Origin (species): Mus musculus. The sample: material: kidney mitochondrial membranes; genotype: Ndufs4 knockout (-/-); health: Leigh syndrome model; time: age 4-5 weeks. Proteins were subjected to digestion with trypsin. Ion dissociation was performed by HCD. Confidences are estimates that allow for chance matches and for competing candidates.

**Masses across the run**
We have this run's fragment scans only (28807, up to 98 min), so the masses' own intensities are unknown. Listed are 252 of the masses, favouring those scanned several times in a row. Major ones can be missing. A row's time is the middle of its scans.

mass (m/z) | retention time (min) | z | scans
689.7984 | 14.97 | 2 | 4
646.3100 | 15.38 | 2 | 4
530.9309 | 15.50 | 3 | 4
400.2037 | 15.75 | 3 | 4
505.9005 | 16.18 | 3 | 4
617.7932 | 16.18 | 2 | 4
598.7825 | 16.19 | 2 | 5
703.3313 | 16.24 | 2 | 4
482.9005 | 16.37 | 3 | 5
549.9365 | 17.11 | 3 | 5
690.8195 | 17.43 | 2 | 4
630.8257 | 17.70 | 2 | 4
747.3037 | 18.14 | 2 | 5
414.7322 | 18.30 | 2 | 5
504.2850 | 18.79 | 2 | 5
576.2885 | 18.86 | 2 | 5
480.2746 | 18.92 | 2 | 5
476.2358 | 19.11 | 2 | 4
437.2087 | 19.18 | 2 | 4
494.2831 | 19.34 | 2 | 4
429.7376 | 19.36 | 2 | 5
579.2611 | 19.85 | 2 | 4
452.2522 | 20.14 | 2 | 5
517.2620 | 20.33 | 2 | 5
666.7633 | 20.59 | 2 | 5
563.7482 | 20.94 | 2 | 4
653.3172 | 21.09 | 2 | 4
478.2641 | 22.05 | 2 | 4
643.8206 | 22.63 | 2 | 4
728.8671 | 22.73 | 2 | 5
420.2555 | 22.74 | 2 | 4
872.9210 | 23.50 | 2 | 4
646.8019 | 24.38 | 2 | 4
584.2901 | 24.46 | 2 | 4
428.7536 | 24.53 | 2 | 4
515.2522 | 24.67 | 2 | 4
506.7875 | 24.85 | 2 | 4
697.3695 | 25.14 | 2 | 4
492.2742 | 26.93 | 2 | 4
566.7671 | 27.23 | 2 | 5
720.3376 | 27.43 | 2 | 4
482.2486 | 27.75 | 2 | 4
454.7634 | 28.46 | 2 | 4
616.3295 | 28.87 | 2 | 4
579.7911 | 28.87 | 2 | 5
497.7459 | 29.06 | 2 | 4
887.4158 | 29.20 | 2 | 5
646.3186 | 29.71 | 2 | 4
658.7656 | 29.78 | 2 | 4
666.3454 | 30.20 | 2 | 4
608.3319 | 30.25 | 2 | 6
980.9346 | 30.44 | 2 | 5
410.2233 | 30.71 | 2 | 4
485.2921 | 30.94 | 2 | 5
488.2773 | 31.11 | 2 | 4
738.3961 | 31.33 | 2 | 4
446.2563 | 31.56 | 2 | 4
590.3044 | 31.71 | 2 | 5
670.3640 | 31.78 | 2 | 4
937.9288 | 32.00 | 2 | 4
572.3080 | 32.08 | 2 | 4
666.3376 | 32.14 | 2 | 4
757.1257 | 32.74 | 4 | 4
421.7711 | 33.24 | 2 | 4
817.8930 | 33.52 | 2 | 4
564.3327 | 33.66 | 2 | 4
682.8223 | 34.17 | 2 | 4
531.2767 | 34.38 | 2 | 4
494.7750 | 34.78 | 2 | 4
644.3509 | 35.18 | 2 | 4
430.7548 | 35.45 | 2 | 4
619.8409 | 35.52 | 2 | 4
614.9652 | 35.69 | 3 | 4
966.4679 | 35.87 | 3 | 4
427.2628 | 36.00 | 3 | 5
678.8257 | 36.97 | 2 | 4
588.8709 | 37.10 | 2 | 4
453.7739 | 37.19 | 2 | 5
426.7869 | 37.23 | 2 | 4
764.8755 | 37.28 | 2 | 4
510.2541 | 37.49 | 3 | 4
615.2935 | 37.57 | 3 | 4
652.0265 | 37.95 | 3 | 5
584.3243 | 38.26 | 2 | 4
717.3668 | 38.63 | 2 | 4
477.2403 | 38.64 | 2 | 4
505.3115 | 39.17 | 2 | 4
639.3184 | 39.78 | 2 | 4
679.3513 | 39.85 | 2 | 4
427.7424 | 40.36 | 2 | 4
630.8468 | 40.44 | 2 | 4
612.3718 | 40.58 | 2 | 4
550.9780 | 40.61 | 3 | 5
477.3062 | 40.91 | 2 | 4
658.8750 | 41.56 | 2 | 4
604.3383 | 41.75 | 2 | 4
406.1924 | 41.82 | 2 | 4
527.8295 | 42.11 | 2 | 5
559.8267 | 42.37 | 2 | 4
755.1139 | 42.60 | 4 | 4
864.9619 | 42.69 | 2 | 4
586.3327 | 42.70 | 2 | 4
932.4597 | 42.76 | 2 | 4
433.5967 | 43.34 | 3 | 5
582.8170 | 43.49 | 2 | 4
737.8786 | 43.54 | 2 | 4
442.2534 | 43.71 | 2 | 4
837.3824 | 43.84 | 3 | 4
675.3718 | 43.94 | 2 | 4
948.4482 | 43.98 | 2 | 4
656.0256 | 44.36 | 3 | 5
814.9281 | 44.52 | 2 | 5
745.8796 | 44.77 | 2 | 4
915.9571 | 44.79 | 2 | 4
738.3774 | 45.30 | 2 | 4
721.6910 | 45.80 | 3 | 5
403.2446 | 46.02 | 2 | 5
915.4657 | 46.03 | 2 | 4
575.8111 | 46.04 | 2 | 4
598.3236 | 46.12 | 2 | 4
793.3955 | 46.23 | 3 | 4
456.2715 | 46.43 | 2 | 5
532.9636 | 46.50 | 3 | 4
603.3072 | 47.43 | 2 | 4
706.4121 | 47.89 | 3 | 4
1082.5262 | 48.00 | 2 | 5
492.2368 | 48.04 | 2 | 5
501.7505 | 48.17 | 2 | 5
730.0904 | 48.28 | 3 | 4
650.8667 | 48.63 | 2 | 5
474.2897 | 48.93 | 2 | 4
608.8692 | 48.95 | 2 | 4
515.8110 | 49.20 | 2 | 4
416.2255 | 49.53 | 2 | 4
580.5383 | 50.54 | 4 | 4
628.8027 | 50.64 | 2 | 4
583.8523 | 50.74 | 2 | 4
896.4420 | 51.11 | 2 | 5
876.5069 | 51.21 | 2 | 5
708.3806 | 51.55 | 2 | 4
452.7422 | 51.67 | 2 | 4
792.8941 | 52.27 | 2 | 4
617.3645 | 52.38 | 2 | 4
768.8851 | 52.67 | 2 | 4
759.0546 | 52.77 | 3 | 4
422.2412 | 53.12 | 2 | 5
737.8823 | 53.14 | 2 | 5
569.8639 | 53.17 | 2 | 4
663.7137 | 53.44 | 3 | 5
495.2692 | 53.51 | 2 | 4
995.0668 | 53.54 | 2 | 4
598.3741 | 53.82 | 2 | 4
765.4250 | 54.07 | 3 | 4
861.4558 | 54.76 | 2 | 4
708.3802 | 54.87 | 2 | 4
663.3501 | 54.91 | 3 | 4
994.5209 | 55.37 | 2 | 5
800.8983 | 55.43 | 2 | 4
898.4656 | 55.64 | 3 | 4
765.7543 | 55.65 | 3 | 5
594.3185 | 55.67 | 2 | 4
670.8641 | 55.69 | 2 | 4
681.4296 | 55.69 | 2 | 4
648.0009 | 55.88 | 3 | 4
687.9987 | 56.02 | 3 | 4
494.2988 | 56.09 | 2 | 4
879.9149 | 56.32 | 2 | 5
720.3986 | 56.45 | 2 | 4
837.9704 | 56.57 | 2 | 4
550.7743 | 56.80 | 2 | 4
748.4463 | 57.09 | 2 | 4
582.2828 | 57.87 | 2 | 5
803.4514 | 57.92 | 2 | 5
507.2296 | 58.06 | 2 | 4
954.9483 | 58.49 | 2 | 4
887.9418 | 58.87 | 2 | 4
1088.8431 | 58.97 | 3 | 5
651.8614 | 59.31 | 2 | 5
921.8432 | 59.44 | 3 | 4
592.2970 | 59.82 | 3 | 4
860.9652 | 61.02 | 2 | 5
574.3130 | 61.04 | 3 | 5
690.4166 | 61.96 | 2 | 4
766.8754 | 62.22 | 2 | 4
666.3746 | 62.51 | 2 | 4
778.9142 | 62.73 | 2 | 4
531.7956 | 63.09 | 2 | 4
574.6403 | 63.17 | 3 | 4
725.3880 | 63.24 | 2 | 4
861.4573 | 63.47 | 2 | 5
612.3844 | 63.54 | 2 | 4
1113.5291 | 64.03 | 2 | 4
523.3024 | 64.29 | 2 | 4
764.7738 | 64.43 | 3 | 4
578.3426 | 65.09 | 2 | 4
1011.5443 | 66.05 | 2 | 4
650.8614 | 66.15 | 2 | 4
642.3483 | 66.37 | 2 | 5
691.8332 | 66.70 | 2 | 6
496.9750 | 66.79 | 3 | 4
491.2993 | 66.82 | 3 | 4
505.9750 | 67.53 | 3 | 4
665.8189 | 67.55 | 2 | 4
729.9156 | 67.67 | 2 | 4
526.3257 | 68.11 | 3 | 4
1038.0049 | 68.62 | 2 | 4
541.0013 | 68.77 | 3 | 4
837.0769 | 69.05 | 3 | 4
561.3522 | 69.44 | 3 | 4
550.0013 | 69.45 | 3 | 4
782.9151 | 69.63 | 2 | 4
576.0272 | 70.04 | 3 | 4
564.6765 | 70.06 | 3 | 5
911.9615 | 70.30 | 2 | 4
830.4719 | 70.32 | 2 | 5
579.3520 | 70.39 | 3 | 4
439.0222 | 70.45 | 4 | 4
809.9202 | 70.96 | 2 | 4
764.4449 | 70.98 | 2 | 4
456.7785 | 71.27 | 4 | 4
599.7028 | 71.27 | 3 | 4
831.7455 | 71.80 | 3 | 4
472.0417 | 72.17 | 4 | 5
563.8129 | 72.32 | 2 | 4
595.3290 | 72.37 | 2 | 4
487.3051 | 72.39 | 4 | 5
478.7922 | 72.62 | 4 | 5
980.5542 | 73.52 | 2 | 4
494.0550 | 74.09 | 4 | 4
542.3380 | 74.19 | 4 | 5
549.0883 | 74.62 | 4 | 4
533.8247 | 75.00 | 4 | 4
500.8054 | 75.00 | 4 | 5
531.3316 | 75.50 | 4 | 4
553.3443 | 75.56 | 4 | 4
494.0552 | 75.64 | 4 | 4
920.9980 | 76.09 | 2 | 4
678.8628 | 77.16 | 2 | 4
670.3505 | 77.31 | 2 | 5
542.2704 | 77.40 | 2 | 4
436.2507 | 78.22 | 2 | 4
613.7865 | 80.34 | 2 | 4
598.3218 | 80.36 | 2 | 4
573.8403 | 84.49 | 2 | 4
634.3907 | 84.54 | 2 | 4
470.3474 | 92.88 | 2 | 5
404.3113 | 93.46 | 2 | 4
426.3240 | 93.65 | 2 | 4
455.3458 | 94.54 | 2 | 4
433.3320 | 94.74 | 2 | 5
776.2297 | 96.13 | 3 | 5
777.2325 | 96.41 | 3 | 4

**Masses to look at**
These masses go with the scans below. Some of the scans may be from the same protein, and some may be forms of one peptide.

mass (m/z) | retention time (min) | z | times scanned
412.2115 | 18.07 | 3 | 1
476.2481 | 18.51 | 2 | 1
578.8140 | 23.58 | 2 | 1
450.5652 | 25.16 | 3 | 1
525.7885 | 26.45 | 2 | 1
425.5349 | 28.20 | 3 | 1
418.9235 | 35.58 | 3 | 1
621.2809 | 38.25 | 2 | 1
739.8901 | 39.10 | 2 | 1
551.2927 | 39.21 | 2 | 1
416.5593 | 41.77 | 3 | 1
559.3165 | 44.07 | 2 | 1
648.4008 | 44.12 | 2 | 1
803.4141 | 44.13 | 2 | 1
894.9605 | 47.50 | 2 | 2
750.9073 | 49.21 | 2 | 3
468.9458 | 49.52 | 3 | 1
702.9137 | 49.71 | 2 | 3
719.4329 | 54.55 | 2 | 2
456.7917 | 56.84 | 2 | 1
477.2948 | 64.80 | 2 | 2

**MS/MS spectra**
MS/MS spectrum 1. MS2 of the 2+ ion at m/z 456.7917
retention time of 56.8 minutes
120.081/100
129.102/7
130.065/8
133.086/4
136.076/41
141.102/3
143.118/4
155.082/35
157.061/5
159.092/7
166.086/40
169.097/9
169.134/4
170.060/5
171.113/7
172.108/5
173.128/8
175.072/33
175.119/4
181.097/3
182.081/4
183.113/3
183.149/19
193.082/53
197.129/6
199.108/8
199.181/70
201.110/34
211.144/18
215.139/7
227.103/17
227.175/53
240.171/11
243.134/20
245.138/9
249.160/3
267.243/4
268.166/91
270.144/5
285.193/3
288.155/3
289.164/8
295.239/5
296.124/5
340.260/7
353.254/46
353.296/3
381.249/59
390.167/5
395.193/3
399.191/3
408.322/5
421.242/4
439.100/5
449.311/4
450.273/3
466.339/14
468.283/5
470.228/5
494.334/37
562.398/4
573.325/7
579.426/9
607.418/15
Candidates:
  LILPGLISS - 95%
Explained peaks: 175.072 -> y2-18, 193.082 -> y2, 199.181 -> a2, 227.175 -> b2, 268.166 -> internal LPG, 288.155 -> y3-18, 340.260 -> b3, 381.249 -> internal ILPG, 466.339 -> a5, 468.283 -> internal PGLIS, 494.334 -> b5, 573.325 -> y6, 579.426 -> a6, 607.418 -> b6

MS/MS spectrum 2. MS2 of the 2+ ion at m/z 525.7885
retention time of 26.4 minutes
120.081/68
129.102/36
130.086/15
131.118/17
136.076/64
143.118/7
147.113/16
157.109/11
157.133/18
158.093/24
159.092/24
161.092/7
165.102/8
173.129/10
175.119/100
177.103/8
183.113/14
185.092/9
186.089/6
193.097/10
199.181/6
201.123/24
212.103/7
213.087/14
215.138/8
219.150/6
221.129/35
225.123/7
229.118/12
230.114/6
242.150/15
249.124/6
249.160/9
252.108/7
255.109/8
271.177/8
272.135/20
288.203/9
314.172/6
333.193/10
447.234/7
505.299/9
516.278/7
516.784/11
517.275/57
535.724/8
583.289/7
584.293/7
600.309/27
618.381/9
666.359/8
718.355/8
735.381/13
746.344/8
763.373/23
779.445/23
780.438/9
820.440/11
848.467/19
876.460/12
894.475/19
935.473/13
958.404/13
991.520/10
Candidates:
  RDLSQYIR - 99%
Explained peaks: 136.076 -> Imm-Y, 157.109 -> y1-18, 158.093 -> y1-17, 173.129 -> internal LS-28, 175.119 -> y1, 183.113 -> internal LS-18, 201.123 -> internal LS, 229.118 -> internal DL, 255.109 -> b2-17, 271.177 -> y2-17, 272.135 -> b2, 288.203 -> y2, 516.784 -> prec-18^2+, 517.275 -> prec-17^2+, 583.289 -> b5-17, 600.309 -> b5, 666.359 -> y5, 735.381 -> a6, 746.344 -> b6-17, 763.373 -> b6, 779.445 -> y6, 848.467 -> a7, 876.460 -> b7, 894.475 -> y7

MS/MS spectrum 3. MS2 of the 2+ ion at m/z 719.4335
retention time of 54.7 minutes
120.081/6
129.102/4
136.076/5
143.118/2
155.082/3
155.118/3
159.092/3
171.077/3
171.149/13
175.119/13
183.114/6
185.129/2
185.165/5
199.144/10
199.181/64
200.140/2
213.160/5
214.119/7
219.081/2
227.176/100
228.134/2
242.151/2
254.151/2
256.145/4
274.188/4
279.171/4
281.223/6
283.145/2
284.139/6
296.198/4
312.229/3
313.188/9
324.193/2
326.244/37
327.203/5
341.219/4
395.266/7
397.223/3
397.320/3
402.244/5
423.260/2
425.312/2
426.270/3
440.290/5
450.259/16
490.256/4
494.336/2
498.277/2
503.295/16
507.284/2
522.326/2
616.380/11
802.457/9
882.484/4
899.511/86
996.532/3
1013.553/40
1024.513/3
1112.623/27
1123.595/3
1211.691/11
Candidates:
  LLVVNPWLTQVR - 99%
Explained peaks: 159.092 -> Imm-W, 171.149 -> internal VV-28, 175.119 -> y1, 185.165 -> internal LV-28, 199.144 -> internal VV, 199.181 -> a2, 200.140 -> internal QV-28, 213.160 -> internal LV, 214.119 -> internal VN, 227.176 -> b2, 228.134 -> internal QV, 256.145 -> internal PW-28, 274.188 -> y2, 284.139 -> internal PW, 312.229 -> internal LVV, 313.188 -> internal VVN, 326.244 -> b3, 397.223 -> internal PWL, 397.320 -> a4, 402.244 -> y3, 425.312 -> b4, 426.270 -> internal LVVN, 450.259 -> y7^2+, 498.277 -> y8-18^2+, 503.295 -> y4, 507.284 -> y8^2+, 522.326 -> b5-17, 616.380 -> y5, 802.457 -> y6, 882.484 -> y7-17, 899.511 -> y7, 996.532 -> y8-17, 1013.553 -> y8, 1112.623 -> y9, 1211.691 -> y10

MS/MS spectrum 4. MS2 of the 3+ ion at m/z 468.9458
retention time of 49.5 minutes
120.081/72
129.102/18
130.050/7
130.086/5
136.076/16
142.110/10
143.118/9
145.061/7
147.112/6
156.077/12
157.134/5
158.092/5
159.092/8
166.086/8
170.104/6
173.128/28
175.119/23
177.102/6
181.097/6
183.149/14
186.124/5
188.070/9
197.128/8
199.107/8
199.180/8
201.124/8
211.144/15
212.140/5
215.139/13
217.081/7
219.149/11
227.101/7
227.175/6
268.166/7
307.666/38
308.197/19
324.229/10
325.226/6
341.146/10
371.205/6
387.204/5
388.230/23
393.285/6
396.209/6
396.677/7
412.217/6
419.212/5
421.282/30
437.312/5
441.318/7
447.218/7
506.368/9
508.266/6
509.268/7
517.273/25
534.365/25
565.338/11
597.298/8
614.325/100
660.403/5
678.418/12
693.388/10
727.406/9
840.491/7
Candidates:
  GSPPLLLLPENVR - 99%
Explained peaks: 145.061 -> b2, 158.092 -> y1-17, 175.119 -> y1, 307.666 -> y5^2+, 308.197 -> internal PPL, 324.229 -> internal PLL, 341.146 -> internal PEN, 371.205 -> y3-17, 388.230 -> y3, 421.282 -> internal PPLL, 437.312 -> internal PLLL, 517.273 -> y4, 534.365 -> internal PPLLL, 565.338 -> b6, 597.298 -> y5-17, 614.325 -> y5, 660.403 -> b7-18, 678.418 -> b7, 727.406 -> y6, 840.491 -> y7

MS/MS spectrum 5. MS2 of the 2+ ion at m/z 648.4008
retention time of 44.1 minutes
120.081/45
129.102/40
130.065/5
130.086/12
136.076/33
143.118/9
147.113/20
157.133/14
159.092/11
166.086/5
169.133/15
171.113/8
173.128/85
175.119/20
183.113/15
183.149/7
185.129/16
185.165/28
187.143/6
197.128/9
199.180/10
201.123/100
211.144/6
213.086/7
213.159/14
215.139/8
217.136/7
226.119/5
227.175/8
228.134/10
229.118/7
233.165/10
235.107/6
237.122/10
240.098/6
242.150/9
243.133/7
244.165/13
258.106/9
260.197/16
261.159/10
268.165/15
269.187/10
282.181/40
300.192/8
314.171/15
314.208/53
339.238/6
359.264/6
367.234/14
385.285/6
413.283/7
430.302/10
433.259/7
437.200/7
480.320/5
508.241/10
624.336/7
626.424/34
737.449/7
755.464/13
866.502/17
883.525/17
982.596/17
Candidates:
  SLLVQEPVAVLK - 99%
Explained peaks: 129.102 -> y1-18, 130.086 -> y1-17, 143.118 -> internal VA-28, 147.113 -> y1, 169.133 -> internal PV-28, 171.113 -> internal VA, 173.128 -> a2, 183.113 -> b2-18, 185.165 -> internal LV-28, 197.128 -> internal PV, 199.180 -> internal LL-28, 201.123 -> b2, 213.159 -> internal LV, 227.175 -> internal LL, 228.134 -> internal VQ, 240.098 -> internal QE-18, 258.106 -> internal QE, 260.197 -> y2, 268.165 -> internal PVA, 314.208 -> b3, 359.264 -> y3, 367.234 -> internal PVAV, 430.302 -> y4, 433.259 -> y8-18^2+, 480.320 -> internal PVAVL, 626.424 -> y6, 737.449 -> y7-18, 755.464 -> y7, 866.502 -> b8, 883.525 -> y8, 982.596 -> y9

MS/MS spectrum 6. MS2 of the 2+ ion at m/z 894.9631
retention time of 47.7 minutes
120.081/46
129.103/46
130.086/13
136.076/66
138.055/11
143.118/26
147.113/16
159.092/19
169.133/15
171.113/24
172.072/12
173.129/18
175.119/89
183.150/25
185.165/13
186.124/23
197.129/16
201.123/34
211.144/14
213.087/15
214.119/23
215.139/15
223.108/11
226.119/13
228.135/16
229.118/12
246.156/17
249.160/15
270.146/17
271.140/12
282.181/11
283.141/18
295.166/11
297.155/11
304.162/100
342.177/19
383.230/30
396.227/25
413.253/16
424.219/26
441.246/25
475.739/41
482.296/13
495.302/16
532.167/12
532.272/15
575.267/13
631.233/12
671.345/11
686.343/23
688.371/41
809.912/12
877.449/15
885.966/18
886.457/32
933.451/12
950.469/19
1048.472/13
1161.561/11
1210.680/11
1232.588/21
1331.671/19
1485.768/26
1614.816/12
Candidates:
  GLGNVVALDFDRVEER - 99%
Explained peaks: 120.081 -> Imm-F, 143.118 -> a2, 171.113 -> b2, 172.072 -> internal GN, 175.119 -> y1, 186.124 -> internal NV-28, 201.123 -> internal LD-28, 214.119 -> internal NV, 228.135 -> b3, 229.118 -> internal LD, 271.140 -> internal GNV, 304.162 -> y2, 342.177 -> b4, 413.253 -> a5, 424.219 -> b5-17, 441.246 -> b5, 532.272 -> y4, 671.345 -> y5-17, 688.371 -> y5, 809.912 -> y14^2+, 885.966 -> prec-18^2+, 886.457 -> prec-17^2+, 933.451 -> y7-17, 950.469 -> y7, 1048.472 -> y8-17, 1161.561 -> y9-17, 1232.588 -> y10-17, 1331.671 -> y11-17, 1485.768 -> b14, 1614.816 -> b15

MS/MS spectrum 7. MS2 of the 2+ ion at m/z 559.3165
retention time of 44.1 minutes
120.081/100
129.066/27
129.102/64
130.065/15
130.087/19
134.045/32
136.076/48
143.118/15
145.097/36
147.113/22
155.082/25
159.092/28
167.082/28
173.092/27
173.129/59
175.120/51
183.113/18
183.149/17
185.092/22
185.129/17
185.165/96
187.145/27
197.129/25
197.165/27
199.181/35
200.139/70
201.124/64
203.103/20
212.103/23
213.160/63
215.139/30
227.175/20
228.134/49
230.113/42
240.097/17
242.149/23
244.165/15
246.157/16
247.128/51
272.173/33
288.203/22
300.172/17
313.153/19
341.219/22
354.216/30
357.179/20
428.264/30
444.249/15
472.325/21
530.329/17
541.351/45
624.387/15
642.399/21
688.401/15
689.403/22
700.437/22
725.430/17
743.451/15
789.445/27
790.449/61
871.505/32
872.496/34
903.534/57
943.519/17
Candidates:
  KWLITTQLD - 99%
Explained peaks: 134.045 -> y1, 159.092 -> Imm-W, 247.128 -> y2, 357.179 -> y3-18, 428.264 -> b3, 541.351 -> b4, 624.387 -> b5-18, 642.399 -> b5, 725.430 -> b6-18, 743.451 -> b6, 871.505 -> b7

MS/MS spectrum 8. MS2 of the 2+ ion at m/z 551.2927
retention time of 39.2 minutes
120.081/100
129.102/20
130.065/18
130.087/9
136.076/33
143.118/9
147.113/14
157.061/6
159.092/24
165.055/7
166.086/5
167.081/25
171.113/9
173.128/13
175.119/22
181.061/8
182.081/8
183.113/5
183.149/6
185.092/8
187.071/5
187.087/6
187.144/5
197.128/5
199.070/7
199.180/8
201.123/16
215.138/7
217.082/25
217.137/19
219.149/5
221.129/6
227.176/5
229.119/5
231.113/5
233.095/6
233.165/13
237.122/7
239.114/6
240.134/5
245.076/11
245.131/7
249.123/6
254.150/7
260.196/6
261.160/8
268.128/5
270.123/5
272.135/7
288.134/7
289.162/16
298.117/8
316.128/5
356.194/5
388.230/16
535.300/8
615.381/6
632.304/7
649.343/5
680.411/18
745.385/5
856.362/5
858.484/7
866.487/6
Candidates:
  DEELNQLLK - 70%
Explained peaks: 129.102 -> y1-18, 130.087 -> y1-17, 147.113 -> y1, 217.082 -> a2, 245.076 -> b2, 260.196 -> y2, 615.381 -> y5

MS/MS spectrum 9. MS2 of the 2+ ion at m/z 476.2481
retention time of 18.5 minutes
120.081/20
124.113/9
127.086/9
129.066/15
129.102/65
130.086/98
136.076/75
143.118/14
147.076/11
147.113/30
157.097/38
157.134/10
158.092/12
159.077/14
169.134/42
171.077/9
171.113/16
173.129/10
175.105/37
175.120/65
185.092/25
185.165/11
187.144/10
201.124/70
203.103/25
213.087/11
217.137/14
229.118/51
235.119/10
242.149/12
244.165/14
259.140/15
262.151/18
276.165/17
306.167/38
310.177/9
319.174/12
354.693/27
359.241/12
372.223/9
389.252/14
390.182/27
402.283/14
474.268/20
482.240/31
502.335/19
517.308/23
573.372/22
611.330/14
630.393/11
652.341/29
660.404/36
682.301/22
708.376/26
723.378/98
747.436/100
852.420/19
Candidates:
  VEAGLYGSR - 99%
Explained peaks: 136.076 -> Imm-Y, 158.092 -> y1-17, 175.120 -> y1, 201.124 -> a2, 229.118 -> b2, 242.149 -> internal AGL, 262.151 -> y2, 319.174 -> y3, 482.240 -> y4, 652.341 -> y6, 723.378 -> y7, 852.420 -> y8

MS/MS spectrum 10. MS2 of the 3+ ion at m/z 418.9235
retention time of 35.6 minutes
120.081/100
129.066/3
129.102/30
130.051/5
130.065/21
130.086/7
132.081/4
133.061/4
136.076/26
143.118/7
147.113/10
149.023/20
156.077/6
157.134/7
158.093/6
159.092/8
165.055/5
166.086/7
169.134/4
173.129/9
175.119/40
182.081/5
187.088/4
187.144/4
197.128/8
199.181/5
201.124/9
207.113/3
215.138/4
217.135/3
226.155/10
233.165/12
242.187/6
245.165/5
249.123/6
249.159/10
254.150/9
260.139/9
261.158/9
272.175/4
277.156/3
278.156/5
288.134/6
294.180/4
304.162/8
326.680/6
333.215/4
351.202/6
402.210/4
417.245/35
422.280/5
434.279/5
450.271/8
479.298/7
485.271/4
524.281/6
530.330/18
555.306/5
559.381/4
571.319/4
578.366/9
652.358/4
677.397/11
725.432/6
Candidates:
  KPPVGVFIIER - 99%
Explained peaks: 120.081 -> Imm-F, 158.093 -> y1-17, 169.134 -> internal PV-28, 175.119 -> y1, 197.128 -> internal PV, 226.155 -> b2, 233.165 -> internal FI-28, 254.150 -> internal PVG, 261.158 -> internal FI, 294.180 -> internal PPV, 304.162 -> y2, 351.202 -> internal PPVG, 417.245 -> y3, 422.280 -> b4, 450.271 -> internal PPVGV, 479.298 -> b5, 530.330 -> y4, 578.366 -> b6, 677.397 -> y5, 725.432 -> b7

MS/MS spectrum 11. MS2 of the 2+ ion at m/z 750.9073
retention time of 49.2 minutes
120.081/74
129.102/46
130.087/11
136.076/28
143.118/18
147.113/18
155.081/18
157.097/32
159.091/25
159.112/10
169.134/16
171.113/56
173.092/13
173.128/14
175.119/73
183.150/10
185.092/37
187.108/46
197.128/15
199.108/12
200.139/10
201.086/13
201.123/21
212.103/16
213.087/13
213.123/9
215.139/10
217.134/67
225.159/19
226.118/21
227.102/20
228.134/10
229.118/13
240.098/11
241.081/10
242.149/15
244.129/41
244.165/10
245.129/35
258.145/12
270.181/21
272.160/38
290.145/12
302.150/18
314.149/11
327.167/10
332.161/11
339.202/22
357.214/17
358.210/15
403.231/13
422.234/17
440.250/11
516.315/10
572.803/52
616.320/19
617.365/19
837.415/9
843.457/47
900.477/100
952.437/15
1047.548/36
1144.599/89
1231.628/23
Candidates:
  IGVSPFGPETIIDR - 99%
Explained peaks: 120.081 -> Imm-F, 129.102 -> internal GV-28, 143.118 -> a2, 155.081 -> internal GP, 157.097 -> internal GV, 159.112 -> internal VS-28, 171.113 -> b2, 175.119 -> y1, 185.092 -> internal SP, 187.108 -> internal VS, 197.128 -> internal TI-18, 199.108 -> internal PE-28, 201.123 -> internal ID-28, 215.139 -> internal TI, 217.134 -> internal PF-28, 226.118 -> internal GVS-18, 227.102 -> internal PE, 229.118 -> internal ID, 244.129 -> internal GVS, 245.129 -> internal PF, 270.181 -> b3, 290.145 -> y2, 302.150 -> internal PFG, 314.149 -> internal SPF-18, 332.161 -> internal SPF, 339.202 -> b4-18, 357.214 -> b4, 403.231 -> y3, 422.234 -> y7^2+, 516.315 -> y4, 572.803 -> y10^2+, 616.320 -> y11^2+, 617.365 -> y5, 843.457 -> y7, 900.477 -> y8, 1047.548 -> y9, 1144.599 -> y10, 1231.628 -> y11

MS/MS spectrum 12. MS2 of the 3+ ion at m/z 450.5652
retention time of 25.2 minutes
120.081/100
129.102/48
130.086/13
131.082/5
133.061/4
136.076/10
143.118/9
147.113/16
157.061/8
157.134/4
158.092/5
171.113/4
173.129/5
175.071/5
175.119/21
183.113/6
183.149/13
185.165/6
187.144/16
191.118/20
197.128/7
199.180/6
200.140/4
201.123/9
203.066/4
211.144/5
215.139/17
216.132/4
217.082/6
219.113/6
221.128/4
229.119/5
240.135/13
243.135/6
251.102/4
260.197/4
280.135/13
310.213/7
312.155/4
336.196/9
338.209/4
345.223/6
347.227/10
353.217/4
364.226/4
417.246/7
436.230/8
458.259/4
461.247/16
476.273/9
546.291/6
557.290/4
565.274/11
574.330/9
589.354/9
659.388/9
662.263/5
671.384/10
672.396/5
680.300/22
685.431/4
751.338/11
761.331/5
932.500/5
Candidates:
  SDSKEDVIESIK - 99%
Explained peaks: 129.102 -> y1-18, 130.086 -> y1-17, 147.113 -> y1, 175.071 -> a2, 203.066 -> b2, 260.197 -> y2, 347.227 -> y3, 458.259 -> y4-18, 476.273 -> y4, 589.354 -> y5, 662.263 -> b6, 761.331 -> b7, 932.500 -> y8

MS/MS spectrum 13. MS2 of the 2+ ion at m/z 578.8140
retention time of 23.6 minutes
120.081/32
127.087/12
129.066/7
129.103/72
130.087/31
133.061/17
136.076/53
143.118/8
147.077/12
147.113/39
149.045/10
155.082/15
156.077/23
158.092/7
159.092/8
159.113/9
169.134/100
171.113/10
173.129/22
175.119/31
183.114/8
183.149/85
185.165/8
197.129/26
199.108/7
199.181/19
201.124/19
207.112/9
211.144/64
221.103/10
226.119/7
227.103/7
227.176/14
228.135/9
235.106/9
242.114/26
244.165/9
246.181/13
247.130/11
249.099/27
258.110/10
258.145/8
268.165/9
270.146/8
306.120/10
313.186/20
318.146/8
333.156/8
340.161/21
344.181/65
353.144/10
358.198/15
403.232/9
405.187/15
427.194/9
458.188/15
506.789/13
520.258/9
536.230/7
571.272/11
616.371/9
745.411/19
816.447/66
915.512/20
Candidates:
  SGPVAEQEIVK - 99%
Explained peaks: 129.103 -> y1-18, 130.087 -> y1-17, 147.113 -> y1, 242.114 -> b3, 246.181 -> y2, 506.789 -> y9^2+, 616.371 -> y5, 745.411 -> y6, 816.447 -> y7, 915.512 -> y8

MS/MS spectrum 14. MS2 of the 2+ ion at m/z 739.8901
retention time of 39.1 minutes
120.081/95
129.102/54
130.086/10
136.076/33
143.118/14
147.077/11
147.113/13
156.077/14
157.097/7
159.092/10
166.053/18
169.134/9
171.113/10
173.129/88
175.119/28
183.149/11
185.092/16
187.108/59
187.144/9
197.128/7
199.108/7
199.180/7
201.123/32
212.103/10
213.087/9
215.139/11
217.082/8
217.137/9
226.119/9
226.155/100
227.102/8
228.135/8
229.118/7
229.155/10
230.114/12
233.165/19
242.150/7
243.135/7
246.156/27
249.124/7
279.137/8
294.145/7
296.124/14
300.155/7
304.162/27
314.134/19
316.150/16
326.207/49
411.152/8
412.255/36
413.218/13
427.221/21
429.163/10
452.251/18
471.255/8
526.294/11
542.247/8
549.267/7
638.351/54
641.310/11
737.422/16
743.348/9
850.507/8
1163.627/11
Candidates:
  SIDPSEIVPEPKPA - 99%
Explained peaks: 173.129 -> a2, 187.108 -> y2, 201.123 -> b2, 296.124 -> internal PSE-18, 314.134 -> internal PSE, 316.150 -> b3, 412.255 -> y4, 427.221 -> internal PSEI, 429.163 -> internal DPSE, 452.251 -> internal PEPK, 638.351 -> y6, 737.422 -> y7, 850.507 -> y8, 1163.627 -> y11

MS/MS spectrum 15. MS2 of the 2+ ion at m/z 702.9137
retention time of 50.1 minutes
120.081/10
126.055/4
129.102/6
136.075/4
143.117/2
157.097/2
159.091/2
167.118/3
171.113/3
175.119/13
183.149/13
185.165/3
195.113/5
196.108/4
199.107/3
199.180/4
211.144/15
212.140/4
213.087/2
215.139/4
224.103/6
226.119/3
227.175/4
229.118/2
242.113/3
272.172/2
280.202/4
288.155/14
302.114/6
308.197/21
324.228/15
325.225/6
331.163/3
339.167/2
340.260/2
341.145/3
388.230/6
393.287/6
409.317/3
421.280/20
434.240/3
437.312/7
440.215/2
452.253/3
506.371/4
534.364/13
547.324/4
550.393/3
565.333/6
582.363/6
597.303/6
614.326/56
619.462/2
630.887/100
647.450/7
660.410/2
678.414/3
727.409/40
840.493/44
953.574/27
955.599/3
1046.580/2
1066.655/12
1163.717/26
The same neutral mass as scan 4, in a different charge state. Shared peaks include that scan's b6, b7, y1, y3, y5, y6 and y7.
Candidates:
  GSPPLLLLPENVR - 99%
Explained peaks: 167.118 -> internal PP-28, 175.119 -> y1, 183.149 -> internal PL-28, 195.113 -> internal PP, 199.180 -> internal LL-28, 211.144 -> internal PL, 224.103 -> b3-18, 227.175 -> internal LL, 242.113 -> b3, 308.197 -> internal PPL, 324.228 -> internal PLL, 339.167 -> b4, 340.260 -> internal LLL, 341.145 -> internal PEN, 388.230 -> y3, 421.280 -> internal PPLL, 434.240 -> b5-18, 437.312 -> internal PLLL, 440.215 -> internal PENV, 452.253 -> b5, 534.364 -> internal PPLLL, 547.324 -> b6-18, 550.393 -> internal PLLLL, 565.333 -> b6, 582.363 -> y10^2+, 597.303 -> y5-17, 614.326 -> y5, 630.887 -> y11^2+, 647.450 -> internal PPLLLL, 660.410 -> b7-18, 678.414 -> b7, 727.409 -> y6, 840.493 -> y7, 953.574 -> y8, 1066.655 -> y9, 1163.717 -> y10

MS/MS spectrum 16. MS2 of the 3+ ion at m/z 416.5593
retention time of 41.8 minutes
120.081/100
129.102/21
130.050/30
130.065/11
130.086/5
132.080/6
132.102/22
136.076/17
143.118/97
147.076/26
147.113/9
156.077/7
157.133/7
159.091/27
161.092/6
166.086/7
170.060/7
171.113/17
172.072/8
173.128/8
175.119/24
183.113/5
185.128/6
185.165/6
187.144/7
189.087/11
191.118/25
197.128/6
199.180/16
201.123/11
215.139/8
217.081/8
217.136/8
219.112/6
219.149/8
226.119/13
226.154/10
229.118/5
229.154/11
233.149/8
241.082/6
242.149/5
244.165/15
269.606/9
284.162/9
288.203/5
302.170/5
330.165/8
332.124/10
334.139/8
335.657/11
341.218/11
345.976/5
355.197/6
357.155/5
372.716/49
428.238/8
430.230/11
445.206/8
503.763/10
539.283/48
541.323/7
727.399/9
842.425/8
Candidates:
  GIAFDWINRR - 99%
Explained peaks: 120.081 -> Imm-F, 143.118 -> a2, 157.133 -> internal IA-28, 159.091 -> Imm-W, 171.113 -> b2, 175.119 -> y1, 185.128 -> internal IA, 191.118 -> internal AF-28, 219.112 -> internal AF, 242.149 -> b3, 334.139 -> internal AFD, 372.716 -> y5^2+, 428.238 -> y3-17, 430.230 -> y6^2+, 503.763 -> y7^2+, 539.283 -> y8^2+, 541.323 -> y4-17, 727.399 -> y5-17, 842.425 -> y6-17

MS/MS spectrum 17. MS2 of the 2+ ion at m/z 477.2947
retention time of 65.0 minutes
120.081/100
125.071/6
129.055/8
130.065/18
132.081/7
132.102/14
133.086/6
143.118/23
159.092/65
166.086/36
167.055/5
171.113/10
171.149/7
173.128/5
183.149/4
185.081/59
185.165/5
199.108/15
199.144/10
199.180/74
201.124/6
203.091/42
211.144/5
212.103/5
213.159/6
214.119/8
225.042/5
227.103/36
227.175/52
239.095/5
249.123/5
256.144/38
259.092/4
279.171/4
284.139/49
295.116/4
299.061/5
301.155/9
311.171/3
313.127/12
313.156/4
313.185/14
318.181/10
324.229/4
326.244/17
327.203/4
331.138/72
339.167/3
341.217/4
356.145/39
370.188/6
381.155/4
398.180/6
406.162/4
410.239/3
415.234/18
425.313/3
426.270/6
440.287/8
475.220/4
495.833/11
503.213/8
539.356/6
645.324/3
Against scan 3, this peptide measures about 484.28 Da lighter. Recurring here: that scan's b2, b3 and b4. Moved by the same mass: that scan's y5 to 132.102 (y1 here), y6 to 318.181 (y2 here), y7 to 415.234 (y3 here).
Candidates:
  LLVVNPWL - 80%
Explained peaks: 132.102 -> y1, 159.092 -> Imm-W, 199.180 -> a2, 227.175 -> b2, 311.171 -> internal VNP, 313.185 -> internal VVN, 318.181 -> y2, 326.244 -> b3, 398.180 -> internal NPW, 410.239 -> internal VVNP, 415.234 -> y3, 425.313 -> b4, 426.270 -> internal LVVN, 539.356 -> b5

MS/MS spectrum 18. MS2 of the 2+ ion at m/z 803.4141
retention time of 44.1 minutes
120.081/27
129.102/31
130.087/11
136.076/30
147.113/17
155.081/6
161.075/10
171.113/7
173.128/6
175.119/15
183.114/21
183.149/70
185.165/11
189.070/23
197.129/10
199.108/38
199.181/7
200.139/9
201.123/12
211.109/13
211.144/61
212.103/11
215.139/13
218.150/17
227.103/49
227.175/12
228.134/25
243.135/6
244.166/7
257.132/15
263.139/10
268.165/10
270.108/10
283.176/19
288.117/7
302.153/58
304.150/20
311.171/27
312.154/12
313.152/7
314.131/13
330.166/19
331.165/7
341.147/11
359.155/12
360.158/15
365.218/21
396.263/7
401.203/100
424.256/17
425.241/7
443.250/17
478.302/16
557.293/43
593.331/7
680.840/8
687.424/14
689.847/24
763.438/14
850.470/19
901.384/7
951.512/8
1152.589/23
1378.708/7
Candidates:
  LNPESNTSGLDIFAK - 90%
Explained peaks: 120.081 -> Imm-F, 129.102 -> y1-18, 130.087 -> y1-17, 147.113 -> y1, 200.139 -> a2, 201.123 -> y2-17, 211.109 -> b2-17, 218.150 -> y2, 228.134 -> b2, 341.147 -> internal NPE, 365.218 -> y3, 478.302 -> y4, 593.331 -> y5, 680.840 -> y13-18^2+, 689.847 -> y13^2+, 763.438 -> y7, 850.470 -> y8, 951.512 -> y9, 1152.589 -> y11

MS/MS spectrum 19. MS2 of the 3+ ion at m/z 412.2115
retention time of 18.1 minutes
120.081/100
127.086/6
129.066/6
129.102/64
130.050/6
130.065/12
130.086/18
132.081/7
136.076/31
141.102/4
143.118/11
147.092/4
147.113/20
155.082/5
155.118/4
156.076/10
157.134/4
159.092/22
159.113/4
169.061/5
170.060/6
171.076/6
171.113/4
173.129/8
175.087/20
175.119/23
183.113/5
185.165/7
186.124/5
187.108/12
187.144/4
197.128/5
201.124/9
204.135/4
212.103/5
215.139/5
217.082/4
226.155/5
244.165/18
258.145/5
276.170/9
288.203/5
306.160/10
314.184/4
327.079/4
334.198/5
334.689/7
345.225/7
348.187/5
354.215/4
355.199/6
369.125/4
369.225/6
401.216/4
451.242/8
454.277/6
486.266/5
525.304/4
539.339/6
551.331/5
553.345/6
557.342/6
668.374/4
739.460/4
Candidates:
  FWTDQGKQPK - 75%
Explained peaks: 120.081 -> Imm-F, 129.102 -> y1-18, 130.086 -> y1-17, 147.113 -> y1, 159.092 -> Imm-W, 226.155 -> y2-18, 244.165 -> y2, 306.160 -> a2, 314.184 -> internal QGK, 334.689 -> y6-17^2+, 354.215 -> y3-18, 355.199 -> y3-17, 451.242 -> y8^2+, 557.342 -> y5, 668.374 -> y6-17

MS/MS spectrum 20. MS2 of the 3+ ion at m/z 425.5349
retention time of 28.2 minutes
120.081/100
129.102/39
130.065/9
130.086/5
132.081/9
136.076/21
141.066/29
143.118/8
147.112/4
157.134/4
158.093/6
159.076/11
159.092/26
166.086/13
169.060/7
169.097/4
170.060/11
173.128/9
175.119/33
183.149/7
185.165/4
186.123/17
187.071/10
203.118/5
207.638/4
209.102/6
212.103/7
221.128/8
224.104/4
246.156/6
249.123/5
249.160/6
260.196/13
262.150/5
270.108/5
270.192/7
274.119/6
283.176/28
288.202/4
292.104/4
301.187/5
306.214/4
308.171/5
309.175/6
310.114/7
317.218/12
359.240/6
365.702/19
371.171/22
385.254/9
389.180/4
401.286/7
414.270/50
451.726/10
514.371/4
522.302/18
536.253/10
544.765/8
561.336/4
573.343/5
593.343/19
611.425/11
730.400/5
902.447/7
Candidates:
  ADWGDHAYIAR - 99%
Explained peaks: 136.076 -> Imm-Y, 158.093 -> y1-17, 159.076 -> a2, 159.092 -> Imm-W, 169.060 -> b2-18, 175.119 -> y1, 187.071 -> b2, 246.156 -> y2, 310.114 -> internal GDH, 359.240 -> y3, 365.702 -> y6^2+, 451.726 -> y8^2+, 522.302 -> y4, 536.253 -> y9-17^2+, 544.765 -> y9^2+, 593.343 -> y5, 730.400 -> y6, 902.447 -> y8

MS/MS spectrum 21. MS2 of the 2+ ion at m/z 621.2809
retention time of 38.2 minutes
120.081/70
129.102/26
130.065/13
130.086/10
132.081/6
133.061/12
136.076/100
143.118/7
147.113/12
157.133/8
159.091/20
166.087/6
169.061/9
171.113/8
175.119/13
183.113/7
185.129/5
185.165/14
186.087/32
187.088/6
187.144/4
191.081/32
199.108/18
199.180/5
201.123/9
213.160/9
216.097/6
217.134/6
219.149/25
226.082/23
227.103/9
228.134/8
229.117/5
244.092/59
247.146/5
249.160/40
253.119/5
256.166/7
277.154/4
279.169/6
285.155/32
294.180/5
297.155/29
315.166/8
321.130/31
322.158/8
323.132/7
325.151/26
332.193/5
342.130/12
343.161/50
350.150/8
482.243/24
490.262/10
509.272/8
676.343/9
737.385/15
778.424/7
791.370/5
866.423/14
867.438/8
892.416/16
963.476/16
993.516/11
Candidates:
  YWTDWGTNAK - 90%
Explained peaks: 129.102 -> y1-18, 130.086 -> y1-17, 136.076 -> Imm-Y, 147.113 -> y1, 159.091 -> Imm-W, 201.123 -> y2-17, 315.166 -> y3-17, 322.158 -> a2, 332.193 -> y3, 350.150 -> b2, 490.262 -> y5, 676.343 -> y6, 791.370 -> y7, 892.416 -> y8

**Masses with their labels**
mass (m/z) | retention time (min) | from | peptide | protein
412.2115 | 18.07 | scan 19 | FWTDQGKQPK (uncertain) | Lrp2, if the peptide is right
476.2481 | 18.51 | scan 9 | VEAGLYGSR | Selenbp2 (or a close relative)
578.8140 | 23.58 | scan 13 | SGPVAEQEIVK | Inmt
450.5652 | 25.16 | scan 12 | SDSKEDVIESIK | Lrp2
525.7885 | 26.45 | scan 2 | RDLSQYIR | Lyz1 (or a close relative)
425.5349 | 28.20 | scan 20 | ADWGDHAYIAR | Lrp2
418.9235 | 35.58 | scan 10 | KPPVGVFIIER | Cdh1
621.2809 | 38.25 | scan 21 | YWTDWGTNAK | Lrp2
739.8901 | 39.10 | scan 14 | SIDPSEIVPEPKPA | Lrp2
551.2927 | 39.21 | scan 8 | DEELNQLLK (uncertain) | Macroh2a1 (or a close relative), if the peptide is right
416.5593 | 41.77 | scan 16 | GIAFDWINRR | Lrp2
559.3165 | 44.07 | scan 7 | KWLITTQLD | Lrp2
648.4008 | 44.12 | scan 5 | SLLVQEPVAVLK | Hexb
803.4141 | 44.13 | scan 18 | LNPESNTSGLDIFAK | Clic1
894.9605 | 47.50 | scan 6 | GLGNVVALDFDRVEER | Lrp2
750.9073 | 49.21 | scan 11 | IGVSPFGPETIIDR | Lrp2
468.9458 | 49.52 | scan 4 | GSPPLLLLPENVR | Lrp2
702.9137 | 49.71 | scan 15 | GSPPLLLLPENVR | Lrp2
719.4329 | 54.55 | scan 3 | LLVVNPWLTQVR | Lrp2
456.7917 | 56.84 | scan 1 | LILPGLISS | Selenbp2 (or a close relative)
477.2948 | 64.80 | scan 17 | LLVVNPWL (uncertain) | Lrp2, if the peptide is right

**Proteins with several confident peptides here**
- Scans 1 and 9: 2 peptides of Selenium-binding protein 2 (Selenbp2, Q63836). These scans cover residues 94-102 and 219-227 of its 472 residues. Each could also come from a close relative.
- Scans 3, 4, 6, 7, 11, 12, 14, 15, 16, 20 and 21: 10 peptides of Low-density lipoprotein receptor-related protein 2 (Lrp2, A2ARV4). These scans cover residues 2471-2480, 2523-2532, 3227-3242, 3340-3350, 4053-4065, 4179-4187, 4249-4260, 4310-4321, 4490-4503 and 4563-4576 of its 4660 residues. Scans 17 and 19 may belong here too.